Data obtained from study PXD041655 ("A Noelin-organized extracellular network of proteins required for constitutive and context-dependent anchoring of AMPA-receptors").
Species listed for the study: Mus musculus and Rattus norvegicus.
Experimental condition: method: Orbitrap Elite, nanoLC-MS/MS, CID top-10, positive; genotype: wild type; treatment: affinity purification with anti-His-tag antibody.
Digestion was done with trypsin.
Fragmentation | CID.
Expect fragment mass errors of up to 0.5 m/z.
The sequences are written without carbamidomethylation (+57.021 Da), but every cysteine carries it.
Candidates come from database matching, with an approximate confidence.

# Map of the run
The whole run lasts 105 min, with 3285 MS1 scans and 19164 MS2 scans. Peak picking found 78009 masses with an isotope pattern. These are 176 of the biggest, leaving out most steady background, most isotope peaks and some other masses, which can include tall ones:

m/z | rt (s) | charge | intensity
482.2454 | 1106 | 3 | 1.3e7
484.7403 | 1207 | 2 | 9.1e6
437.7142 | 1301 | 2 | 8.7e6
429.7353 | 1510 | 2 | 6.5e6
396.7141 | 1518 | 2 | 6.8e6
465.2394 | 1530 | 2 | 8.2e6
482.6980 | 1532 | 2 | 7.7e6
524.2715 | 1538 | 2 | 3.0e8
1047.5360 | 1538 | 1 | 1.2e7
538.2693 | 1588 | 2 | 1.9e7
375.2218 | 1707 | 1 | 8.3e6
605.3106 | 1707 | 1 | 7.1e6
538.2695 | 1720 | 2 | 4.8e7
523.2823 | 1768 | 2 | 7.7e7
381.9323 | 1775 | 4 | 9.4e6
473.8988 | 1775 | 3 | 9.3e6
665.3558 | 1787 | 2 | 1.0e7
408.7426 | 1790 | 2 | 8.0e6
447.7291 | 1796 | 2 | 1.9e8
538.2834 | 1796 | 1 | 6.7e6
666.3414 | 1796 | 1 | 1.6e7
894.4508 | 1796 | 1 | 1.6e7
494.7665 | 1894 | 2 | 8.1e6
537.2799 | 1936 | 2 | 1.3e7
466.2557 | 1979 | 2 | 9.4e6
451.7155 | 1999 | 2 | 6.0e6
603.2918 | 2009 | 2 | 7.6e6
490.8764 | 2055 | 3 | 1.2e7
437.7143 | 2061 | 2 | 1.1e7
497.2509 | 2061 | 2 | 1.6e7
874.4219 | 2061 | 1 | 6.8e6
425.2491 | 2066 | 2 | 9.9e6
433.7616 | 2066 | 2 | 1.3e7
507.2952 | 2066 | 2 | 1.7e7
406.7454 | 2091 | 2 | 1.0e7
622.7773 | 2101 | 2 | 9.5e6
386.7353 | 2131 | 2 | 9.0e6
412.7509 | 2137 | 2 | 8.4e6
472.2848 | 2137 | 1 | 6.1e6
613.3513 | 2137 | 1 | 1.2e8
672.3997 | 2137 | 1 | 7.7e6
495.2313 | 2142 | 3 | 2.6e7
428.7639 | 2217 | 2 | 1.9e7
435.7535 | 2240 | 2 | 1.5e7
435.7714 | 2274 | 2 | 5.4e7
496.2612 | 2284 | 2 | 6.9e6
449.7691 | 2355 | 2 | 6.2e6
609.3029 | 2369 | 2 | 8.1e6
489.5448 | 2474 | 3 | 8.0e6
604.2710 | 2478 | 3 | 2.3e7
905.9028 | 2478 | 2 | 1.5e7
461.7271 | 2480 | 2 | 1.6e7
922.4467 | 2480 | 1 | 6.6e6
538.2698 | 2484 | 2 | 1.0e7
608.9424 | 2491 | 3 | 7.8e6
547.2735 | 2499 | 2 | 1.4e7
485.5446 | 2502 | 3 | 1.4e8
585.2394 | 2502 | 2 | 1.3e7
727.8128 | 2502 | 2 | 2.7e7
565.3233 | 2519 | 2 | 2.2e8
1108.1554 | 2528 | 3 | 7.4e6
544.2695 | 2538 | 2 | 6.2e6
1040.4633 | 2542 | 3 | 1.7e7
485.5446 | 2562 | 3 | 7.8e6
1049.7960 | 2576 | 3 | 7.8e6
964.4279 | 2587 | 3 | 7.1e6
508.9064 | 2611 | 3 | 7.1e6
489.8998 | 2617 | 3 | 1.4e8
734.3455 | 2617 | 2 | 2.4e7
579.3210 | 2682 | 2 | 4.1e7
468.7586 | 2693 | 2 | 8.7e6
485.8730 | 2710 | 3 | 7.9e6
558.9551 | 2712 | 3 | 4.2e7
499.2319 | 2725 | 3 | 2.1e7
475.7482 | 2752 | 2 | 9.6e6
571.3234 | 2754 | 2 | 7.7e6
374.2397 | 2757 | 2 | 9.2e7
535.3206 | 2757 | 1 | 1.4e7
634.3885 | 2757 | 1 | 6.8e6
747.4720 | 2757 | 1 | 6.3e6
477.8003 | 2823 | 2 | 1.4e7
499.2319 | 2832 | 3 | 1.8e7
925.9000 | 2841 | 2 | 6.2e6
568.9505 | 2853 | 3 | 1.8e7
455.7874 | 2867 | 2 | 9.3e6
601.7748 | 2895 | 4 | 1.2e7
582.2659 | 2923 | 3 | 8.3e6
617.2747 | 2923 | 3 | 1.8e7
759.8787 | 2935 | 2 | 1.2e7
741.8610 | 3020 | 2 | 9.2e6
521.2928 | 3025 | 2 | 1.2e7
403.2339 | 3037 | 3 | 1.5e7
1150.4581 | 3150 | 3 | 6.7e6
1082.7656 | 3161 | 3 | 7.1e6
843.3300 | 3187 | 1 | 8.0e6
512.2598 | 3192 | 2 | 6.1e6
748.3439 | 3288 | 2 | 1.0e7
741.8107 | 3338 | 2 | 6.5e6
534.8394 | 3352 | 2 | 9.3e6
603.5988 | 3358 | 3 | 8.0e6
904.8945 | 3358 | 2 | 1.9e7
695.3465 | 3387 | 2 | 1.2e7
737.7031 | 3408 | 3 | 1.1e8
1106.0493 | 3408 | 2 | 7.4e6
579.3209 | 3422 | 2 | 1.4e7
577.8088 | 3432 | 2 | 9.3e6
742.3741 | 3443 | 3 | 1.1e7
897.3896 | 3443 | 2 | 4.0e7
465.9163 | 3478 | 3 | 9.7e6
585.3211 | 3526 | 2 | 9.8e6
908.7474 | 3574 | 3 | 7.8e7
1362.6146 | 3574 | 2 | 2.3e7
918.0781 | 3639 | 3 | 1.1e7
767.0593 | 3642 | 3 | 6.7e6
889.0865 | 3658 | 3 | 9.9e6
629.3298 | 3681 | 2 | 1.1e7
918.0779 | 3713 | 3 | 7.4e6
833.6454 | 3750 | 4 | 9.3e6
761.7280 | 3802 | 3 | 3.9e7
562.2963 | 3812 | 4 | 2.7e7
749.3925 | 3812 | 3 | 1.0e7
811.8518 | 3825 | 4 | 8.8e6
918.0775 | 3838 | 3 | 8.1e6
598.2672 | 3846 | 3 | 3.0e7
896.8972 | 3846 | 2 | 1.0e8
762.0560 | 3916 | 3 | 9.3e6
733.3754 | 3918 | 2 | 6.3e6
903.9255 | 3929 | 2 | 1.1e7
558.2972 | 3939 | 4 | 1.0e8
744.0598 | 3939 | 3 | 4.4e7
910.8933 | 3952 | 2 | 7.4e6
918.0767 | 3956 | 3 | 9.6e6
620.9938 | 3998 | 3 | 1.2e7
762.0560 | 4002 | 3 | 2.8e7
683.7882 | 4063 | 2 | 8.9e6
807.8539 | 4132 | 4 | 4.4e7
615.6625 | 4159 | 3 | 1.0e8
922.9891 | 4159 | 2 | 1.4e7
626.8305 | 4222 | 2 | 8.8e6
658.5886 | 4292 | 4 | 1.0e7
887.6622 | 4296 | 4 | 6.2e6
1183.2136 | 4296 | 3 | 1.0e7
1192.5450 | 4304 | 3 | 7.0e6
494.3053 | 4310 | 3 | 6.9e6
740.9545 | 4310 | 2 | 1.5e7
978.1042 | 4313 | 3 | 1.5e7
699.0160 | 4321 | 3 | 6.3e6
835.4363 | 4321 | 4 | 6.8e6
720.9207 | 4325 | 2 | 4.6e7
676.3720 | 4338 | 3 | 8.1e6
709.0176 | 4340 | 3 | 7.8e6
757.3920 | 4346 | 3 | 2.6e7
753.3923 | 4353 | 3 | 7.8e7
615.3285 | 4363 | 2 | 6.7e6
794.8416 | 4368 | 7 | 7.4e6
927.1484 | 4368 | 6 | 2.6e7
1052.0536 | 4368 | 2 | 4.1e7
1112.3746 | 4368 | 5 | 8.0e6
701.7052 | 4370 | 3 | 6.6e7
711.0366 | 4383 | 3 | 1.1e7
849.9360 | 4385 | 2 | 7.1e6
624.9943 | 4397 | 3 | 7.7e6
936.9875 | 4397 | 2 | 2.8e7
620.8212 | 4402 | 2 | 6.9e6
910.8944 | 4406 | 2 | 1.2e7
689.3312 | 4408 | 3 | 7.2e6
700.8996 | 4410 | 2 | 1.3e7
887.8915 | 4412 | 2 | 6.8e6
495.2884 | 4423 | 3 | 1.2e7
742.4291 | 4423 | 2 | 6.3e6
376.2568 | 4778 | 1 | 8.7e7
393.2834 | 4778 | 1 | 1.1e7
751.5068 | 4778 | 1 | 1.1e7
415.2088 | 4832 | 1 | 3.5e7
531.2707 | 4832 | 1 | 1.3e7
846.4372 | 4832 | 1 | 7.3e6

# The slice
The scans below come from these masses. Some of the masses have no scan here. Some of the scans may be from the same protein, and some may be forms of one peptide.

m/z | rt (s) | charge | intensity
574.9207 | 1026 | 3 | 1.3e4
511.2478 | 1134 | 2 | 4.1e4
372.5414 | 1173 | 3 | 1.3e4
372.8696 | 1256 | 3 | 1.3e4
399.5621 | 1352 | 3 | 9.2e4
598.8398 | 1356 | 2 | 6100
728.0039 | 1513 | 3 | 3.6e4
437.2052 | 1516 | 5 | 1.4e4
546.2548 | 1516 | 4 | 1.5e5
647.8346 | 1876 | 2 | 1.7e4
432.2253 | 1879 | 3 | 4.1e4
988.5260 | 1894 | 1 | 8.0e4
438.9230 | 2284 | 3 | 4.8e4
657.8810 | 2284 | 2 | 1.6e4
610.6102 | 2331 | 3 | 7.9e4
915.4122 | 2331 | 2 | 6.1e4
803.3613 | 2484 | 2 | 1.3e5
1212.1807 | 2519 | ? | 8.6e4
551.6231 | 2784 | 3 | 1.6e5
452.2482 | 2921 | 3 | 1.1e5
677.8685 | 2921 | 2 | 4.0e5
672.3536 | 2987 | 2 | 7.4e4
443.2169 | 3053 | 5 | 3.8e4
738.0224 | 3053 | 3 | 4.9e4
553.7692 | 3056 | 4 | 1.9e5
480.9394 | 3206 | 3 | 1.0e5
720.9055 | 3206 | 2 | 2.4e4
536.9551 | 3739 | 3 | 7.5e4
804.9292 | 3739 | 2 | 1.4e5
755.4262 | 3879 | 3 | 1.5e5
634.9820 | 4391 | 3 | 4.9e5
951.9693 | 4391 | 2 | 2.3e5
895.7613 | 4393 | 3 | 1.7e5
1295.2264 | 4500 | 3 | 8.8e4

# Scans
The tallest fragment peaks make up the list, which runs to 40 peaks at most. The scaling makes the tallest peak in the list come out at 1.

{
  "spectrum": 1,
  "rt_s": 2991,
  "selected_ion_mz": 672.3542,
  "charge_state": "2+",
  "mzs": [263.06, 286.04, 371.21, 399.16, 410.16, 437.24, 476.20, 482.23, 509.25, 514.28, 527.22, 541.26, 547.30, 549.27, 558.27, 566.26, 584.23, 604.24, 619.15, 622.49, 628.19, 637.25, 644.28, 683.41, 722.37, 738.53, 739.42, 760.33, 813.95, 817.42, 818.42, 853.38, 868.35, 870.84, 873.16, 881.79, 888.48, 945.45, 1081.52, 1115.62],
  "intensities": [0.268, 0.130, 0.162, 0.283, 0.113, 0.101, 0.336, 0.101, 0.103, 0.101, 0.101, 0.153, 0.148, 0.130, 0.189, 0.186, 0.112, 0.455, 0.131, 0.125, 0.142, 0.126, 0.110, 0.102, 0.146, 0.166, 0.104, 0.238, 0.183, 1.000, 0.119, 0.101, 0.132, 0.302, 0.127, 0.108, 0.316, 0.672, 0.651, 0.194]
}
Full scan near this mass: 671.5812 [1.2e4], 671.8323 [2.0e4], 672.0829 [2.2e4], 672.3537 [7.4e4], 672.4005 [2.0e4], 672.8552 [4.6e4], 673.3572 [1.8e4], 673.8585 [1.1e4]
Assignments:
817.42,y9
945.45,y11
1081.52,b13
604.24,y6
476.20,y4
888.48,y10
399.16,b4
263.06,y2
760.33,y8
1115.62,y13
558.27,y13^2
566.26,b7-H2O
371.21,a4
541.26,b13^2
547.30,y5
722.37,b9-H2O
868.35,b11
286.04,b3
818.42,y9 M+1
584.23,b7
644.28,y7-NH3
509.25,b6-H2O
683.41,b8
527.22,b6
Proposed sequence: VEGLGAGVGGAGRPF (99%)
Source protein: SH3 and multiple ankyrin repeat domains protein 3 (Shank3, Q4ACU6)

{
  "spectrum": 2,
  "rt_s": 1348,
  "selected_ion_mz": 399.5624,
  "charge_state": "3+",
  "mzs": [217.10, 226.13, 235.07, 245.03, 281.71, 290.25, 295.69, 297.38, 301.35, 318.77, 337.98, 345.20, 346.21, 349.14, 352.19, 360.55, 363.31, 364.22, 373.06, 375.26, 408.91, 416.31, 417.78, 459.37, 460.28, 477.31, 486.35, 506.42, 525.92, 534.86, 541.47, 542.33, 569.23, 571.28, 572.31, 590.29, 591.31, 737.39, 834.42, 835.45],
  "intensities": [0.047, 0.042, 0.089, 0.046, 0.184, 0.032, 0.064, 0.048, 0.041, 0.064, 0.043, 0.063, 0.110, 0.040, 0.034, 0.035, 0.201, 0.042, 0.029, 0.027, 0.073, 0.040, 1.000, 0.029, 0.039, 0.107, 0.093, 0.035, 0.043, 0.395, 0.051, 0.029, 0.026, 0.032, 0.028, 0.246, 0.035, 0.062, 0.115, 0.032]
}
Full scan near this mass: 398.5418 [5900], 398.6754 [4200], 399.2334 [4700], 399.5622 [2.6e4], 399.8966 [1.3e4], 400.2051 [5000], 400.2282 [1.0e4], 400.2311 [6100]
Assignments:
417.78,y7^2
534.86,y9^2
590.29,y5
363.31,b3
834.42,y7
346.21,b3-NH3
477.31,y4
486.35,y8^2
235.07,b6-H2O^3 or b6-NH3^3
345.20,b3-H2O
737.39,y6
364.22,b3 M+1
226.13,b2
349.14,y3
460.28,b4
591.31,y5 M+1
835.45,y7 M+1
Proposed sequence: KPHPFLQTTK (99%)
Source protein: Rho GTPase-activating protein 39 (Arhgap39, P59281)

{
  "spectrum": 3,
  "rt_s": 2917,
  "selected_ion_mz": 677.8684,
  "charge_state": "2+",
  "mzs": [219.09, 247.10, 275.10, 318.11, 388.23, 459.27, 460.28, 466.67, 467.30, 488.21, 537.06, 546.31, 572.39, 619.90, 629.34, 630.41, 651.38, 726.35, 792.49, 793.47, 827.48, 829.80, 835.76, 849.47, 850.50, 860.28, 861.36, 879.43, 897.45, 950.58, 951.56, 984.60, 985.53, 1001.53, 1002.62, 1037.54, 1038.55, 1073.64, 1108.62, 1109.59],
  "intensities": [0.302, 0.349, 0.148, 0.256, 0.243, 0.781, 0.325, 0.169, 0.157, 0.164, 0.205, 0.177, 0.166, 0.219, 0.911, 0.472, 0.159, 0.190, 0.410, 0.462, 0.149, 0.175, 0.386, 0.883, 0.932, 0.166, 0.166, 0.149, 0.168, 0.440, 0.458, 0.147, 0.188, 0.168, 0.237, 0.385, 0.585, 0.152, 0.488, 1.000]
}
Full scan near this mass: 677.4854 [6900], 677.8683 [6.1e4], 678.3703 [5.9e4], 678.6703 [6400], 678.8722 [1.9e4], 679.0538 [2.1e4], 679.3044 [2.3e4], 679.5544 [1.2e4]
Assignments:
629.34,y6
849.47,y8
459.27,y4
1108.62,y11
630.41,y6 M+1
950.58,y9
792.49,y7
1037.54,y10
247.10,b2
460.28,y4 M+1
219.09,a2
318.11,b3
388.23,y3
726.35,b7
572.39,y5
488.21,b5-H2O
275.10,y2
Proposed sequence: VFASTGYGIAIQK (99%)
Source protein: Glutamate receptor ionotropic, NMDA 2B (Grin2b, Q01097)

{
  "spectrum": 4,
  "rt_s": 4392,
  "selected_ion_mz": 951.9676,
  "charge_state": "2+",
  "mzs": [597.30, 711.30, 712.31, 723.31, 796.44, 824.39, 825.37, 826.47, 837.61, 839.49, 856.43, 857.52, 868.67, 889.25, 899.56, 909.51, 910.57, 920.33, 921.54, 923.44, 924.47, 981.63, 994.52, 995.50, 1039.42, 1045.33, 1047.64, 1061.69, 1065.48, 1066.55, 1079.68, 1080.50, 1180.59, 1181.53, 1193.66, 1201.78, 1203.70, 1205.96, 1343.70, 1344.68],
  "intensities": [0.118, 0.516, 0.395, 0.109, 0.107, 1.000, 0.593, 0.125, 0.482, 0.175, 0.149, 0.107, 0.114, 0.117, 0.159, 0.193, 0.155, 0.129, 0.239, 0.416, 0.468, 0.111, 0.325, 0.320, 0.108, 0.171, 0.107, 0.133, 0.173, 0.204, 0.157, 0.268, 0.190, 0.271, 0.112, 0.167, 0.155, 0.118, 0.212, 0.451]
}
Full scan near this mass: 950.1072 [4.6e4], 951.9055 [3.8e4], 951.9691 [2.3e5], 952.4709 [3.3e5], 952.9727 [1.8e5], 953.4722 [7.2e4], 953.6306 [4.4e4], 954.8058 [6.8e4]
Assignments:
824.39,y7
825.37,y7 M+1
711.30,y6
923.44,y8
994.52,y9
1343.70,y12
909.51,b8
1180.59,y11
1065.48,y10
1079.68,b10
597.30,y5
723.31,b6
Proposed sequence: LDAFIYDAAVLNYMAGR (99%)
Source protein: Glutamate receptor ionotropic, NMDA 2B (Grin2b, Q01097)

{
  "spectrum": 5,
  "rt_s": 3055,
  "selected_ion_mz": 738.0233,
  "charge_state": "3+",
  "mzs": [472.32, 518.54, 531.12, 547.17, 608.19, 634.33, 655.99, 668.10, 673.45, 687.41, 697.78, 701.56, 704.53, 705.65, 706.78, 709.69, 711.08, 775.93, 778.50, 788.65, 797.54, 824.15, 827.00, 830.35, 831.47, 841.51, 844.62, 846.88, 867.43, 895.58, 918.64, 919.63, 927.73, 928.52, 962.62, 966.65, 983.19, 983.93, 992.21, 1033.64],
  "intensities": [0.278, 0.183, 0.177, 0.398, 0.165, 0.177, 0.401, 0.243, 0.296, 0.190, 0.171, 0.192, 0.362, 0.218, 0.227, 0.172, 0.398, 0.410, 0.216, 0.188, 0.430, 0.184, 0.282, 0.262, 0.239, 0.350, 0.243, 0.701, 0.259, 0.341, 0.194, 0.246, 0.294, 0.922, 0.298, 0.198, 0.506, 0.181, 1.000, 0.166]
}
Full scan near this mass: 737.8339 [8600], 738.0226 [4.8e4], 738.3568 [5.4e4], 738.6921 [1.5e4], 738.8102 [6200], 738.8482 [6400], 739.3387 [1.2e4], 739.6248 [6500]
Assignments:
992.21,y16^2
704.53,y17^3
895.58,b15^2
673.45,b11^2
927.73,y15^2
827.00,y13^2
867.43,y7
778.50,y12^2 or b13-H2O^2
966.65,y8
1033.64,b17^2
Proposed sequence: TKENSPHWEHVDLTDIYK (99%)
Source protein: Glutamate receptor ionotropic, NMDA 2B (Grin2b, Q01097)

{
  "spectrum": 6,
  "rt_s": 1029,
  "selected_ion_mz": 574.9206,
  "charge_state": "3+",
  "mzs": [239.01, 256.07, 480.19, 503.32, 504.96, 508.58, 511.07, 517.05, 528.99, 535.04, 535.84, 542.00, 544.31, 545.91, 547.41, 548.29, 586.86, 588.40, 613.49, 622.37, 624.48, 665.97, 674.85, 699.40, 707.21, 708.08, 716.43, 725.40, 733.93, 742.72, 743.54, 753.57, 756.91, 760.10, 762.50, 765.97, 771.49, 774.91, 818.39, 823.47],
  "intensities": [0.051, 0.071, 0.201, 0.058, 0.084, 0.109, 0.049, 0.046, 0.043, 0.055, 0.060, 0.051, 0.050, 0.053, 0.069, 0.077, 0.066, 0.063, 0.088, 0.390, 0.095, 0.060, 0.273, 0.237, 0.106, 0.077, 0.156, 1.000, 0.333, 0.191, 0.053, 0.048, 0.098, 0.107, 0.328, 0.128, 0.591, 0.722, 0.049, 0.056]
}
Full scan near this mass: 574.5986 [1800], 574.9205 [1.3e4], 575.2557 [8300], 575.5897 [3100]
Assignments:
725.40,y14^2
774.91,y15^2
771.49,b16^2
622.37,b12^2
733.93,b15-H2O^2
762.50,b16-H2O^2
674.85,y13^2
699.40,b14^2
480.19,y5
742.72,b15^2
716.43,y14-H2O^2
765.97,y15-H2O^2
508.58,b10^2
624.48,y12^2
613.49,b12-H2O^2
256.07,b3-H2O
547.41,b6
239.01,y2
818.39,y16^2
Proposed sequence: SSVTTAGHHHNNPGSGY (99%)
Source protein: Glutamate receptor ionotropic, NMDA 2B (Grin2b, Q01097)

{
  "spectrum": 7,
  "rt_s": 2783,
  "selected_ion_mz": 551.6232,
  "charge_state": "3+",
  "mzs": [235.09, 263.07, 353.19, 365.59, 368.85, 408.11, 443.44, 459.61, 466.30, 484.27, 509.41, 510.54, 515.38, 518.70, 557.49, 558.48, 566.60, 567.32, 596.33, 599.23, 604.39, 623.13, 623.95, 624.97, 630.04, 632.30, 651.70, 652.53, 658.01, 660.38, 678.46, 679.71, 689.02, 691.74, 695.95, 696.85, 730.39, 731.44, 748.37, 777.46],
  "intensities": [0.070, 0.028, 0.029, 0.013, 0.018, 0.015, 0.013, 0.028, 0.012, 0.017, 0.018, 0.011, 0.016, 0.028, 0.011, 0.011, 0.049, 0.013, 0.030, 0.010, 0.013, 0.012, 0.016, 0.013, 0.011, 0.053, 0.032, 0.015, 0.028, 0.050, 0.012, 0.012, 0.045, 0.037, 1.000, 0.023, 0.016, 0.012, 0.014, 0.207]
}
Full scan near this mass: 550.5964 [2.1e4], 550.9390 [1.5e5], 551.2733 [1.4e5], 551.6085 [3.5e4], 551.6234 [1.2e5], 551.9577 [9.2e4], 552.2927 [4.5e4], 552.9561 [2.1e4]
Assignments:
695.95,y12^2
777.46,y13^2
235.09,a2
660.38,y11^2
596.33,y10^2
263.07,b2
518.70,y13^3
Proposed sequence: VYAQNLIDDKQFAK (99%)
Source protein: SH3 and multiple ankyrin repeat domains protein 3 (Shank3, Q4ACU6)

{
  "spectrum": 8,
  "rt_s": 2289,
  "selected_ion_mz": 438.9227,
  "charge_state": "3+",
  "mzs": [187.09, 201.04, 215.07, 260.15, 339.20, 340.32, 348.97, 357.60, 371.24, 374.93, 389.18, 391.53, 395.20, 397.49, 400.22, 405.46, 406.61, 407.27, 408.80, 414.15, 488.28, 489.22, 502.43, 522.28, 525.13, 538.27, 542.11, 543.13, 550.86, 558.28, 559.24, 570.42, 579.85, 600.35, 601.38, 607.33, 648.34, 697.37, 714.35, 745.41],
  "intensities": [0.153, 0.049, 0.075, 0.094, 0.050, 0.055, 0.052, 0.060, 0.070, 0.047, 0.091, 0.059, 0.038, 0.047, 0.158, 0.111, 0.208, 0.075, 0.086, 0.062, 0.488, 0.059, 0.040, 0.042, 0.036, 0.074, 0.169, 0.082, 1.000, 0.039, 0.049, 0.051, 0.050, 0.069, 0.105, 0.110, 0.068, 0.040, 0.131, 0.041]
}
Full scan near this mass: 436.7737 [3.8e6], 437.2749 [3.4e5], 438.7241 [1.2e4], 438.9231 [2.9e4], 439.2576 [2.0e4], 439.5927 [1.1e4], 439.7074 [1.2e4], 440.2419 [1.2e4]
Assignments:
550.86,y9^2
488.28,y4
187.09,a2
714.35,b6
405.46,y10^3 or b7-H2O^2
607.33,y10^2
601.38,y5
260.15,y2
389.18,y3
215.07,b2
371.24,y3-H2O
600.35,b5
489.22,y4 M+1
Proposed sequence: TLKQENIVELK (90%)

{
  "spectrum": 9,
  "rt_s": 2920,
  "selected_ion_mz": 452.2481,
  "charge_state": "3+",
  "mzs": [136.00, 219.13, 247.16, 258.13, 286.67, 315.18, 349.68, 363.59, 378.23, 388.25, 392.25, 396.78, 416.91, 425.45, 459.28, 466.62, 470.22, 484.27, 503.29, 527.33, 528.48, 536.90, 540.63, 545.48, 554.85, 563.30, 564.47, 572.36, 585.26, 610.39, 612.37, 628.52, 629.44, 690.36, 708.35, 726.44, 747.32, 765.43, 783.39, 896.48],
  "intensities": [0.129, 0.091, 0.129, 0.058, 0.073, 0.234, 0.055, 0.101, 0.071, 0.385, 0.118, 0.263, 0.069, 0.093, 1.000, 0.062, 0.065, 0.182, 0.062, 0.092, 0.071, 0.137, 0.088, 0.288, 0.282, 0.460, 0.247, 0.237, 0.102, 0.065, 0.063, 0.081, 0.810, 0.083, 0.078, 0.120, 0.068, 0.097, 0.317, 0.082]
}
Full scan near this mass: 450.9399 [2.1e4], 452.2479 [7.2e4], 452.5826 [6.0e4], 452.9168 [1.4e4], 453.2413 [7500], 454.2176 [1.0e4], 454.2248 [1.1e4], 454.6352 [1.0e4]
Same neutral mass as scan 3, at another charge and at about the same time. The peaks in common include scan 3's b2, b7, y3, y4, y5 and y6.
Assignments:
459.28,y4
629.44,y6
563.30,b6
388.25,y3
783.39,b8
554.85,y11^2
396.78,y7^2
572.36,y5
315.18,y6^2
484.27,b10^2
136.00,Y immonium
247.16,b2
726.44,b7
392.25,b8^2
363.59,b7^2
425.45,y8^2
219.13,a2
540.63,b11^2
896.48,b9
628.52,y12^2
708.35,b7-H2O
286.67,y5^2
612.37,y6-NH3
258.13,y2-NH3
Proposed sequence: VFASTGYGIAIQK (99%)
Source protein: Glutamate receptor ionotropic, NMDA 2B (Grin2b, Q01097)

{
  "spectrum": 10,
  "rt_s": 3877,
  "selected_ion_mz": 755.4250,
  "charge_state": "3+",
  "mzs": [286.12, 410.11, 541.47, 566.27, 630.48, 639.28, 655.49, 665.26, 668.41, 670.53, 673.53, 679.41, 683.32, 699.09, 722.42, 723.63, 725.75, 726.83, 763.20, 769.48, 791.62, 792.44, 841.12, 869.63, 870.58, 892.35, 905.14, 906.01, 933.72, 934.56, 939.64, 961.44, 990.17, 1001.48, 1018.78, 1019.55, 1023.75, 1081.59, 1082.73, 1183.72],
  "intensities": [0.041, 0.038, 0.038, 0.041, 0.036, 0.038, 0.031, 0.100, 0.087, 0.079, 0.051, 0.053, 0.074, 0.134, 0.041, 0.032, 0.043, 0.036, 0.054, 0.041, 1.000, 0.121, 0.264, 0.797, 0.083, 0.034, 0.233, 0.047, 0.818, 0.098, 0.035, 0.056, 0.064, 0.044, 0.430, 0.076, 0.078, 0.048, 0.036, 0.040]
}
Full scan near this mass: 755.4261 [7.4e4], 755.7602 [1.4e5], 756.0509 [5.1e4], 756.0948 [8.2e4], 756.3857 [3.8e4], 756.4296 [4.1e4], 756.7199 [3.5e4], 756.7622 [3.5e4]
Relative to scan 1, the neutral mass is about 920.56 Da heavier. Shared peaks include that scan's b3, b8, b13 and b13^2. Shifted by that mass, divided by the ion's charge: scan 1's y2 to 1183.72 (y11 here), y13^2 to 1018.78 (y22^2 here).
Assignments:
791.62,y16^2
933.72,y20^2
869.63,y18^2
1018.78,y22^2
841.12,y17^2
905.14,y19^2
699.09,y13^2
665.26,b8-H2O
668.41,y6
670.53,y12^2
683.32,b8
990.17,y21^2
763.20,y15^2
1081.59,b13
769.48,y7
286.12,b3
566.27,b7-H2O
1183.72,y11
541.47,b13^2
1082.73,b13 M+1
939.64,y9
Proposed sequence: VEGLGAGVGGAGRPFGLTPPTILK (99%)
Source protein: SH3 and multiple ankyrin repeat domains protein 3 (Shank3, Q4ACU6)

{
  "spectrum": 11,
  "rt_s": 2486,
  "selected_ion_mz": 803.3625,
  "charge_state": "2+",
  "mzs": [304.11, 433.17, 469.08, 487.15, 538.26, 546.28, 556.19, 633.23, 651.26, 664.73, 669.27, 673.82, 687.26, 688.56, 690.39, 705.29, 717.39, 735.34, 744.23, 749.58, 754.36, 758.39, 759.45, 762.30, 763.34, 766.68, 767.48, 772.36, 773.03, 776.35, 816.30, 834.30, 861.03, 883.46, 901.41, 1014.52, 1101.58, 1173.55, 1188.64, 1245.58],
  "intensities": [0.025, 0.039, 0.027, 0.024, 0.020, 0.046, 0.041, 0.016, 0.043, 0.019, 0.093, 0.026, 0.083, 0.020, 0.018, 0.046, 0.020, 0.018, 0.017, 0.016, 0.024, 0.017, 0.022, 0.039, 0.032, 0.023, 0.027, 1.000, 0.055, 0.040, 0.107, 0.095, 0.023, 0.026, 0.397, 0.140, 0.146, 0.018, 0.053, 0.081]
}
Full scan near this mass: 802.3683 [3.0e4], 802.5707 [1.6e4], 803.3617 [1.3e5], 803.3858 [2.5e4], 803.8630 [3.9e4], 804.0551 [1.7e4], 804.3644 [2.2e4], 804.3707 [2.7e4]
Assignments:
772.36,y6
901.41,y7
1101.58,y9
1014.52,y8
816.30,b9-H2O
834.30,b9
687.26,b8-H2O
1245.58,y11
1188.64,y10
546.28,y4
705.29,b8
433.17,y3
883.46,y7-H2O
673.82,y12^2
304.11,y2
754.36,y6-H2O
487.15,b6-H2O
1173.55,b12
Proposed sequence: DGSTGSSLEPELEER (99%)
Source protein: Rho GTPase-activating protein 39 (Arhgap39, P59281)

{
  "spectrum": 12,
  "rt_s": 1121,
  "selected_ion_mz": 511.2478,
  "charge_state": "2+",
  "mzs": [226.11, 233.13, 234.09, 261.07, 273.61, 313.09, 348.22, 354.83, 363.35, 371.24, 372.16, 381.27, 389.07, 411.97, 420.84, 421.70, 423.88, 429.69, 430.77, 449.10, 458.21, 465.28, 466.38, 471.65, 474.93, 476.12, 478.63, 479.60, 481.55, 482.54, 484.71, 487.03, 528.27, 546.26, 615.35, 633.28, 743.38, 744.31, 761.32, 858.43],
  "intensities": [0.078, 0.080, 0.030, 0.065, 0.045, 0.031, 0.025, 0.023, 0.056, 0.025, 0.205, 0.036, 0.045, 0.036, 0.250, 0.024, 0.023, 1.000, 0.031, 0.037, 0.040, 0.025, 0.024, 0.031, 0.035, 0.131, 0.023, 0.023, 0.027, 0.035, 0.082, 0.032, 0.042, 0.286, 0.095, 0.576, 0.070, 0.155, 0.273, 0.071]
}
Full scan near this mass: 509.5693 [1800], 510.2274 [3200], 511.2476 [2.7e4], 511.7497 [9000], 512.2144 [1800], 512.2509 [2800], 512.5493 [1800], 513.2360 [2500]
Assignments:
429.69,y8^2
633.28,y6
546.26,y5
761.32,y7
420.84,y8-H2O^2
372.16,b3-NH3 or y7-H2O^2
744.31,y7-NH3
476.12,b4
615.35,y6-H2O
233.13,a2
743.38,y7-H2O
261.07,b2
273.61,y5^2
389.07,b3
528.27,y5-H2O
458.21,b4-H2O
449.10,y4
381.27,y7^2
234.09,y2
348.22,y3
371.24,b3-H2O
Proposed sequence: YPQSPTNSK (99%)
Source protein: Glutamate receptor ionotropic, NMDA 2B (Grin2b, Q01097)

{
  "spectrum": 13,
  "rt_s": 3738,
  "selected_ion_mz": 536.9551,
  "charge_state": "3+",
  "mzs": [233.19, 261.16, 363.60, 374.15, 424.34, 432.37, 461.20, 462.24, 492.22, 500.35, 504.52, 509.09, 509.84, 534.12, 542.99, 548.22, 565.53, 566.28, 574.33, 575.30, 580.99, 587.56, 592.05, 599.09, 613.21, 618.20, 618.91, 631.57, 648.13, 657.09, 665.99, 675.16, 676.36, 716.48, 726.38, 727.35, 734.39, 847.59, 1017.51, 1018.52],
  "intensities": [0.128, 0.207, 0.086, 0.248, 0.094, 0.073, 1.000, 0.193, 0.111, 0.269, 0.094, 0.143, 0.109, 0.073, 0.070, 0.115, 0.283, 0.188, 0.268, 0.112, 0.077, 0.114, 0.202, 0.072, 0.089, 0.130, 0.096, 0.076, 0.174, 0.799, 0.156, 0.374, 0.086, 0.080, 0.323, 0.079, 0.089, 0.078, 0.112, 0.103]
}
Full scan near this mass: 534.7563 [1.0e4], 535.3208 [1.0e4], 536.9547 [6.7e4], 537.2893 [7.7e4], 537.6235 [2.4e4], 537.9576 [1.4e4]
Assignments:
461.20,y4
675.16,y13^2 or y6
574.33,y5
374.15,y3
261.16,b2
462.24,y4 M+1
665.99,y13-H2O^2
618.20,b12^2
233.19,a2
548.22,b5
575.30,y5 M+1
1017.51,b10-H2O
424.34,b8^2
734.39,b7
847.59,b8
631.57,y12^2
Proposed sequence: LFSSLGELSTISAQR (99%)
Source protein: SH3 and multiple ankyrin repeat domains protein 3 (Shank3, Q4ACU6)

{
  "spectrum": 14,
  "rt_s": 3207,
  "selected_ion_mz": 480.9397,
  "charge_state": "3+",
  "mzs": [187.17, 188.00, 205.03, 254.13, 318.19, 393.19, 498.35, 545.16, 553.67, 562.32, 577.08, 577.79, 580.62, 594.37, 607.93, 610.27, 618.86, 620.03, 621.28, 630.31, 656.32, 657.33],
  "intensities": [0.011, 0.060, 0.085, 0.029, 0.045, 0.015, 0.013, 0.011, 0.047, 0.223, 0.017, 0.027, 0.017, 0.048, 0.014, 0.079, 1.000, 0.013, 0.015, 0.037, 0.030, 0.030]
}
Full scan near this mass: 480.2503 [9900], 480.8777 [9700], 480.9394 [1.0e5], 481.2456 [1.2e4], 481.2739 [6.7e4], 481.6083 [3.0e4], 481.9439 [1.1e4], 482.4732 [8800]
Assignments:
618.86,b10^2
562.32,b9^2
205.03,y1
594.37,y9^2
318.19,y2
657.33,b5
656.32,y5
254.13,b2
Proposed sequence: RPFQQKPLQLW (99%)
Source protein: SH3 and multiple ankyrin repeat domains protein 3 (Shank3, Q4ACU6)

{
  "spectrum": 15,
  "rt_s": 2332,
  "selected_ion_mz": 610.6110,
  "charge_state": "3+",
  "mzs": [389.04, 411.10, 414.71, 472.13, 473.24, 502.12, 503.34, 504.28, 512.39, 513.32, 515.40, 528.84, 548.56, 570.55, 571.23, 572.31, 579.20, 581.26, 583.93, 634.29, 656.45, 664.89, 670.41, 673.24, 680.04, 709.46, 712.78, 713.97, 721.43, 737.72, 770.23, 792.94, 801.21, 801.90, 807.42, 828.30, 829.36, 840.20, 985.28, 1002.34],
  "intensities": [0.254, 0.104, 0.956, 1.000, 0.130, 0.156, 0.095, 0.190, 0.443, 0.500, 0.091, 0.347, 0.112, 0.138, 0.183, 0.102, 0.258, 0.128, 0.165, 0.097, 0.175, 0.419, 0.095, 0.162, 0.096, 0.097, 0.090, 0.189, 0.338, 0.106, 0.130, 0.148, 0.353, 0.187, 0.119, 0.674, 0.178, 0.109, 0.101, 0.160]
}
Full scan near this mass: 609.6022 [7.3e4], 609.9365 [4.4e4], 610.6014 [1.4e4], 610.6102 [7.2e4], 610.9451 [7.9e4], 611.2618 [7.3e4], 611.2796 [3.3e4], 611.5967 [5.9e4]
Assignments:
472.13,y4
414.71,y7^2
828.30,y7
664.89,y12^2
801.21,b7 or y14^2
721.43,y13^2
579.20,y10^2
389.04,b3
571.23,y5
829.36,y7 M+1
673.24,b6
1002.34,b9
502.12,b4
473.24,y4 M+1
680.04,b12^2
515.40,y9^2
Proposed sequence: DICIGNQSNPCVPNNK (90%)
Source protein: Glutamate receptor ionotropic, NMDA 2B (Grin2b, Q01097)

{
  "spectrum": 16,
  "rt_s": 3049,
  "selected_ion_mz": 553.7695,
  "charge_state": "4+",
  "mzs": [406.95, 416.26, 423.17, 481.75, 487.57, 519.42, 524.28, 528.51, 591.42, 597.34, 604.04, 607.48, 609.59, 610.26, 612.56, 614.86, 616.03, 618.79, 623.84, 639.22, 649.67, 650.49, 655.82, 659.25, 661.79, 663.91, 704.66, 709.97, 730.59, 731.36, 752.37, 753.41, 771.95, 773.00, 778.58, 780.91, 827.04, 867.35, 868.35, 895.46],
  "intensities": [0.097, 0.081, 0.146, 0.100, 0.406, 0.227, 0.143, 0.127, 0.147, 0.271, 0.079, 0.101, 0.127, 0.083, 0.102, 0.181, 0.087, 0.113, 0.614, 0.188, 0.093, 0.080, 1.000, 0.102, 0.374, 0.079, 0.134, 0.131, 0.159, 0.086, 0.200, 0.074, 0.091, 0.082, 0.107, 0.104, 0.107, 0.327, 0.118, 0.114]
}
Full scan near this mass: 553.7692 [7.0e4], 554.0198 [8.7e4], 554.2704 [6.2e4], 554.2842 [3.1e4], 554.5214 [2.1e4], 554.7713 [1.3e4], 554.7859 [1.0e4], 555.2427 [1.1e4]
The same neutral mass as scan 5, at another charge and at about the same time. The peaks in common include scan 5's b15^2, y7 and y13^2.
Assignments:
623.84,b10^2
487.57,b12^3
661.79,y16^3
867.35,y7
752.37,y6
639.22,y5
423.17,y3
709.97,y11^2
868.35,y7 M+1
895.46,b15^2
827.04,y13^2
778.58,y12^2 or b13-H2O^2
753.41,y6 M+1
Proposed sequence: TKENSPHWEHVDLTDIYK (99%)
Source protein: Glutamate receptor ionotropic, NMDA 2B (Grin2b, Q01097)

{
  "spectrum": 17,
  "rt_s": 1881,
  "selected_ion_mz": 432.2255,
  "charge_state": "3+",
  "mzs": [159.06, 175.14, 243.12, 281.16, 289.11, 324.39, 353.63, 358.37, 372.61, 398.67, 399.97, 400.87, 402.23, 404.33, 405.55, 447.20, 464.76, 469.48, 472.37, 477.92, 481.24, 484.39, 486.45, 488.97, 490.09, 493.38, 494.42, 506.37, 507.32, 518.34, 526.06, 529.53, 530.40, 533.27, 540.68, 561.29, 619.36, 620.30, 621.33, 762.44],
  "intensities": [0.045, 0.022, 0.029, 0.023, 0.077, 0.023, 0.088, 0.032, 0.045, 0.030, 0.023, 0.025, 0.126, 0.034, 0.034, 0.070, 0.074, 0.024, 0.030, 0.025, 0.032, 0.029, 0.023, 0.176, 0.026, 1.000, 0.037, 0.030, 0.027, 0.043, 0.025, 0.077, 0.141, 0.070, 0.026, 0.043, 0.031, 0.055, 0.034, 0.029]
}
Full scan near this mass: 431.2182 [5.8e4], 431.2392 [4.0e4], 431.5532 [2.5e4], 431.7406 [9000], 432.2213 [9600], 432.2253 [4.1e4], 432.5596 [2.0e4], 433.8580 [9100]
Assignments:
402.23,y3
289.11,y2
533.27,y4
447.20,b7^2
762.44,b6
175.14,y1
Proposed sequence: RIYQSNMLNR (99%)
Source protein: Glutamate receptor ionotropic, NMDA 2B (Grin2b, Q01097)

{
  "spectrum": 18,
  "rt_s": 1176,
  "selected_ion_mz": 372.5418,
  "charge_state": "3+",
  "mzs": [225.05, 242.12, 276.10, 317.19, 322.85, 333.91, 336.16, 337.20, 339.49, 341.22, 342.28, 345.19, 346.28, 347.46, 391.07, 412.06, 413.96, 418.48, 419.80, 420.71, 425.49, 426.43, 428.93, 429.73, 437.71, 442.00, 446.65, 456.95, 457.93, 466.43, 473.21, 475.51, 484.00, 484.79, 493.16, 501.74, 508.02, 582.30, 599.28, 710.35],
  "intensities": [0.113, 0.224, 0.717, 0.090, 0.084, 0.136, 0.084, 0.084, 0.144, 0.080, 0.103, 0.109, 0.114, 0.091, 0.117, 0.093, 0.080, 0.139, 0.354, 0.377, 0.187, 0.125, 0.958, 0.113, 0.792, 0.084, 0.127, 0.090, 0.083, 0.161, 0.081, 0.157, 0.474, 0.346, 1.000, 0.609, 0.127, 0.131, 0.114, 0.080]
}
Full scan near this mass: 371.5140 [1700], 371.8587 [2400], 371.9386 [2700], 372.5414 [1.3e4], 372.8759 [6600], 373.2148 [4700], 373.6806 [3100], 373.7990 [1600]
Assignments:
437.71,y7^2
276.10,y2
501.74,y8^2
420.71,b7^2
242.12,b2 or b4^2
391.07,y3
225.05,b2-NH3
317.19,y5^2
Proposed sequence: LQQLNKDTR (99%)
Source protein: SH3 and multiple ankyrin repeat domains protein 3 (Shank3, Q4ACU6)

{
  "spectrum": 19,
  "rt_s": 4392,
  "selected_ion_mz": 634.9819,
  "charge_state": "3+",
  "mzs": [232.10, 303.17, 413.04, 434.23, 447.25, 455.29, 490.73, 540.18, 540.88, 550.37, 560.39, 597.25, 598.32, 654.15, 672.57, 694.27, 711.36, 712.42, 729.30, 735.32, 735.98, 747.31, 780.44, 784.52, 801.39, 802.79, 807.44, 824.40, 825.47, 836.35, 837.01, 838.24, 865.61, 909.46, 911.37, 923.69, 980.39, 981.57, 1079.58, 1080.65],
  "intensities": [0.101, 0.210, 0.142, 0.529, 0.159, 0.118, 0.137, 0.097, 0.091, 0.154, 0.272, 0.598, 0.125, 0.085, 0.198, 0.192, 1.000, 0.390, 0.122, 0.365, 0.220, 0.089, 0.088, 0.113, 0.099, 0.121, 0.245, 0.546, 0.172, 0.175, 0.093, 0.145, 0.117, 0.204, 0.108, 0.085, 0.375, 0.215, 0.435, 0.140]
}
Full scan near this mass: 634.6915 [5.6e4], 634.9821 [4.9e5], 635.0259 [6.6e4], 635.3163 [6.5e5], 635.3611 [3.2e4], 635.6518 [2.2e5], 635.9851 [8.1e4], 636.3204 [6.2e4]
Same neutral mass as scan 4, at another charge and at about the same time. Shared peaks include scan 4's b8, b10, y5, y6 and y7.
Assignments:
711.36,y6
597.25,y5
824.40,y7
434.23,y4
1079.58,b10
712.42,y6 M+1
980.39,b9
735.32,b13^2
560.39,b5
807.44,y7-NH3
981.57,b9 M+1
303.17,y3
909.46,b8
672.57,y12^2
694.27,y6-NH3
836.35,b15^2
825.47,y7 M+1
447.25,b4
1080.65,b10 M+1
490.73,b9^2
598.32,y5 M+1
729.30,y13^2
802.79,y14^2
455.29,b8^2
232.10,y2
801.39,b14^2
540.18,b10^2
654.15,b12^2
Proposed sequence: LDAFIYDAAVLNYMAGR (99%)
Source protein: Glutamate receptor ionotropic, NMDA 2B (Grin2b, Q01097)

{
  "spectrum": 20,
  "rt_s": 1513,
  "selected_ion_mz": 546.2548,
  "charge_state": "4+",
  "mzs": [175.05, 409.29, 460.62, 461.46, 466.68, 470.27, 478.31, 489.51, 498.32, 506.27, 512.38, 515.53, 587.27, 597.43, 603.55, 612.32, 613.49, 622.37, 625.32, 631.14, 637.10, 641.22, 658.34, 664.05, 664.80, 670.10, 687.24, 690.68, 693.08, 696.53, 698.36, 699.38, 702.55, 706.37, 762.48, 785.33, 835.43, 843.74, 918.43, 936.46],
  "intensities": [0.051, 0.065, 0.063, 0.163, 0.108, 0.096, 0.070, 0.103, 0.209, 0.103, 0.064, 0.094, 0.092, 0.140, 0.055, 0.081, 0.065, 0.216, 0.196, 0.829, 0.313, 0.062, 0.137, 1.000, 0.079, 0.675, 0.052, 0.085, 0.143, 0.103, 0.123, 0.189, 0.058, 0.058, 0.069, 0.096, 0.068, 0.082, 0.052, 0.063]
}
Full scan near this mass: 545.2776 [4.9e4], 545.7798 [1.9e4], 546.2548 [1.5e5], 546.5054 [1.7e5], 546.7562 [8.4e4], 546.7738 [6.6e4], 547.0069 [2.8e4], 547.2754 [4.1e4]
Assignments:
631.14,y18-H2O^3
670.10,y19^3
637.10,y18^3
622.37,b12^2
699.38,b14^2 or y20^3
698.36,y6
466.68,b14^3
470.27,y9^2
785.33,y7
478.31,y4
762.48,b16-H2O^2
641.22,y5
603.55,y17^3
918.43,b18^2
175.05,b2
Proposed sequence: SSVTTAGHHHNNPGSGYMLSK (90%)
Source protein: Glutamate receptor ionotropic, NMDA 2B (Grin2b, Q01097)

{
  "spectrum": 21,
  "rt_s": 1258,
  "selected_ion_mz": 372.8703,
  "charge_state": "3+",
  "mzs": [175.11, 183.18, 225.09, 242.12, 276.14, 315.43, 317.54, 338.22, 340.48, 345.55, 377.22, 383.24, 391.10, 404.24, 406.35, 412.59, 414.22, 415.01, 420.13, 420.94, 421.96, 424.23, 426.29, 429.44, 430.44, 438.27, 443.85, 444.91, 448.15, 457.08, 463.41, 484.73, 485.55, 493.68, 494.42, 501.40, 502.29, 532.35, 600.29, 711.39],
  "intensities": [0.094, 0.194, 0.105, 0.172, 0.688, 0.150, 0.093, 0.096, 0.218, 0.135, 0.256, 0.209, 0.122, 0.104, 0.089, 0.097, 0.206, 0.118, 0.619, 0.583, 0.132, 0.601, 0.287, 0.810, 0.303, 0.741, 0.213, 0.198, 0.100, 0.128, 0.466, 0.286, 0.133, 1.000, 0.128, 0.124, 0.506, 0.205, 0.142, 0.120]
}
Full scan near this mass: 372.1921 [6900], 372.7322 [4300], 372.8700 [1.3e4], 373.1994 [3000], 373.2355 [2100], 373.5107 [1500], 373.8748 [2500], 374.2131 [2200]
Against scan 18, this peptide measures about 0.99 Da heavier. The peaks in common include that scan's y2, y3 and y5^2.
Assignments:
438.27,y7^2
276.14,y2
502.29,y8^2
242.12,b2 or b4^2
391.10,y3
225.09,b2-NH3
175.11,y1
317.54,y5^2
Proposed sequence: LQQLN(+0.98)KDTR (65%); LQQ(+0.98)LNKDTR (35%)
Source protein: SH3 and multiple ankyrin repeat domains protein 3 (Shank3, Q4ACU6)

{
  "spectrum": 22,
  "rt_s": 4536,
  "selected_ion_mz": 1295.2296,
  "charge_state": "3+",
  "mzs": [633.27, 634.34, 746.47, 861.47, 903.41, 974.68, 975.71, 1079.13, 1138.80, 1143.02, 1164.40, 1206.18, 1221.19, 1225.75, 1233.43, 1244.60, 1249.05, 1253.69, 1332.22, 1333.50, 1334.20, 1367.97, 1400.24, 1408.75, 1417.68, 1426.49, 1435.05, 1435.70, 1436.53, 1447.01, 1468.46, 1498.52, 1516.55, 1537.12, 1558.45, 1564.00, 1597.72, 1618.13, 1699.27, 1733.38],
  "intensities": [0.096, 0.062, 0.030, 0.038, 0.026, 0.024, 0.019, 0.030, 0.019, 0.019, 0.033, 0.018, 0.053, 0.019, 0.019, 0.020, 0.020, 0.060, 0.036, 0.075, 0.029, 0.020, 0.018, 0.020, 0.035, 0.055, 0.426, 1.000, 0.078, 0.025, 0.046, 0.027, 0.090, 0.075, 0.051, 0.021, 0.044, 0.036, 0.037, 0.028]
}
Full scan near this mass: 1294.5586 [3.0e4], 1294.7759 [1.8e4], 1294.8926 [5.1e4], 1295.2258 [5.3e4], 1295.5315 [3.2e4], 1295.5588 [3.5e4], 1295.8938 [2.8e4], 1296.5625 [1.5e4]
Assignments:
1435.05,y25^2
1516.55,y26^2
746.47,b7-NH3
Proposed sequence: QGYRSNGSYVDGWFGGECGSGNPYYLLCGSCREK at M+3 (55%)
Source protein: HECT-type E3 ubiquitin transferase (Herc1, E9PZP8), if the peptide is right

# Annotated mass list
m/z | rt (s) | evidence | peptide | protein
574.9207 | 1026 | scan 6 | SSVTTAGHHHNNPGSGY | Grin2b
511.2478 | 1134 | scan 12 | YPQSPTNSK | Grin2b
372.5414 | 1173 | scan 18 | LQQLNKDTR | Shank3
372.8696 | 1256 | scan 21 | LQQLN(+0.98)KDTR (site uncertain) | Shank3
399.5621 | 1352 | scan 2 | KPHPFLQTTK | Arhgap39
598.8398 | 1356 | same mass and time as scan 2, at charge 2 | KPHPFLQTTK | Arhgap39
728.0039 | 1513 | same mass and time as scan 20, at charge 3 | SSVTTAGHHHNNPGSGYMLSK | Grin2b
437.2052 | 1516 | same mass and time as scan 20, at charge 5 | SSVTTAGHHHNNPGSGYMLSK | Grin2b
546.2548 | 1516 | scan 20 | SSVTTAGHHHNNPGSGYMLSK | Grin2b
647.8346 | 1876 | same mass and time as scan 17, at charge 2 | RIYQSNMLNR | Grin2b
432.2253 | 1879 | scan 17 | RIYQSNMLNR | Grin2b
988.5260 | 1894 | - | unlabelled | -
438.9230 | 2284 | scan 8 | TLKQENIVELK | -
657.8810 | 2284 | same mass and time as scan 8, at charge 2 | TLKQENIVELK | -
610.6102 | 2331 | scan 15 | DICIGNQSNPCVPNNK | Grin2b
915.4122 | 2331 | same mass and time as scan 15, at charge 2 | DICIGNQSNPCVPNNK | Grin2b
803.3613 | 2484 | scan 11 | DGSTGSSLEPELEER | Arhgap39
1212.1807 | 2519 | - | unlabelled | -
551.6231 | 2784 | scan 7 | VYAQNLIDDKQFAK | Shank3
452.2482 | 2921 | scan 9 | VFASTGYGIAIQK | Grin2b
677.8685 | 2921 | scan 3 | VFASTGYGIAIQK | Grin2b
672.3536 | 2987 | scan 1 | VEGLGAGVGGAGRPF | Shank3
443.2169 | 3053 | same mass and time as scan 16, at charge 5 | TKENSPHWEHVDLTDIYK | Grin2b
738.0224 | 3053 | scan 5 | TKENSPHWEHVDLTDIYK | Grin2b
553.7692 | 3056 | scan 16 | TKENSPHWEHVDLTDIYK | Grin2b
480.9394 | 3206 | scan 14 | RPFQQKPLQLW | Shank3
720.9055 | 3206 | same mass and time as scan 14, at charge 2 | RPFQQKPLQLW | Shank3
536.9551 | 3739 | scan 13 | LFSSLGELSTISAQR | Shank3
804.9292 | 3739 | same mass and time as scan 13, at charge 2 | LFSSLGELSTISAQR | Shank3
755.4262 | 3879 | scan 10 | VEGLGAGVGGAGRPFGLTPPTILK | Shank3
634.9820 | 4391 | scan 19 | LDAFIYDAAVLNYMAGR | Grin2b
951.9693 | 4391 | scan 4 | LDAFIYDAAVLNYMAGR | Grin2b
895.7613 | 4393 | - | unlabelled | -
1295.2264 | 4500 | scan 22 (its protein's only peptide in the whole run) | QGYRSNGSYVDGWFGGECGSGNPYYLLCGSCREK at M+3 (uncertain) | Herc1, if the peptide is right (rests on one peptide)

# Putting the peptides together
- Scans 1, 7, 10, 13, 14, 18 and 21: 6 peptides of SH3 and multiple ankyrin repeat domains protein 3 (Shank3, Q4ACU6). These scans cover residues 96-109, 1501-1509, 1536-1550, 1587-1610 and 1657-1667 of its 1730 residues.
- Scans 2 and 11: 2 peptides of Rho GTPase-activating protein 39 (Arhgap39, P59281). These scans cover residues 130-144 and 348-357 of its 1107 residues.
- Scans 3, 4, 5, 6, 9, 12, 15, 16, 17, 19 and 20: 8 peptides of Glutamate receptor ionotropic, NMDA 2B (Grin2b, Q01097). These scans cover residues 328-337, 726-742, 756-768, 1139-1156, 1281-1289, 1353-1373 and 1443-1458 of its 1482 residues.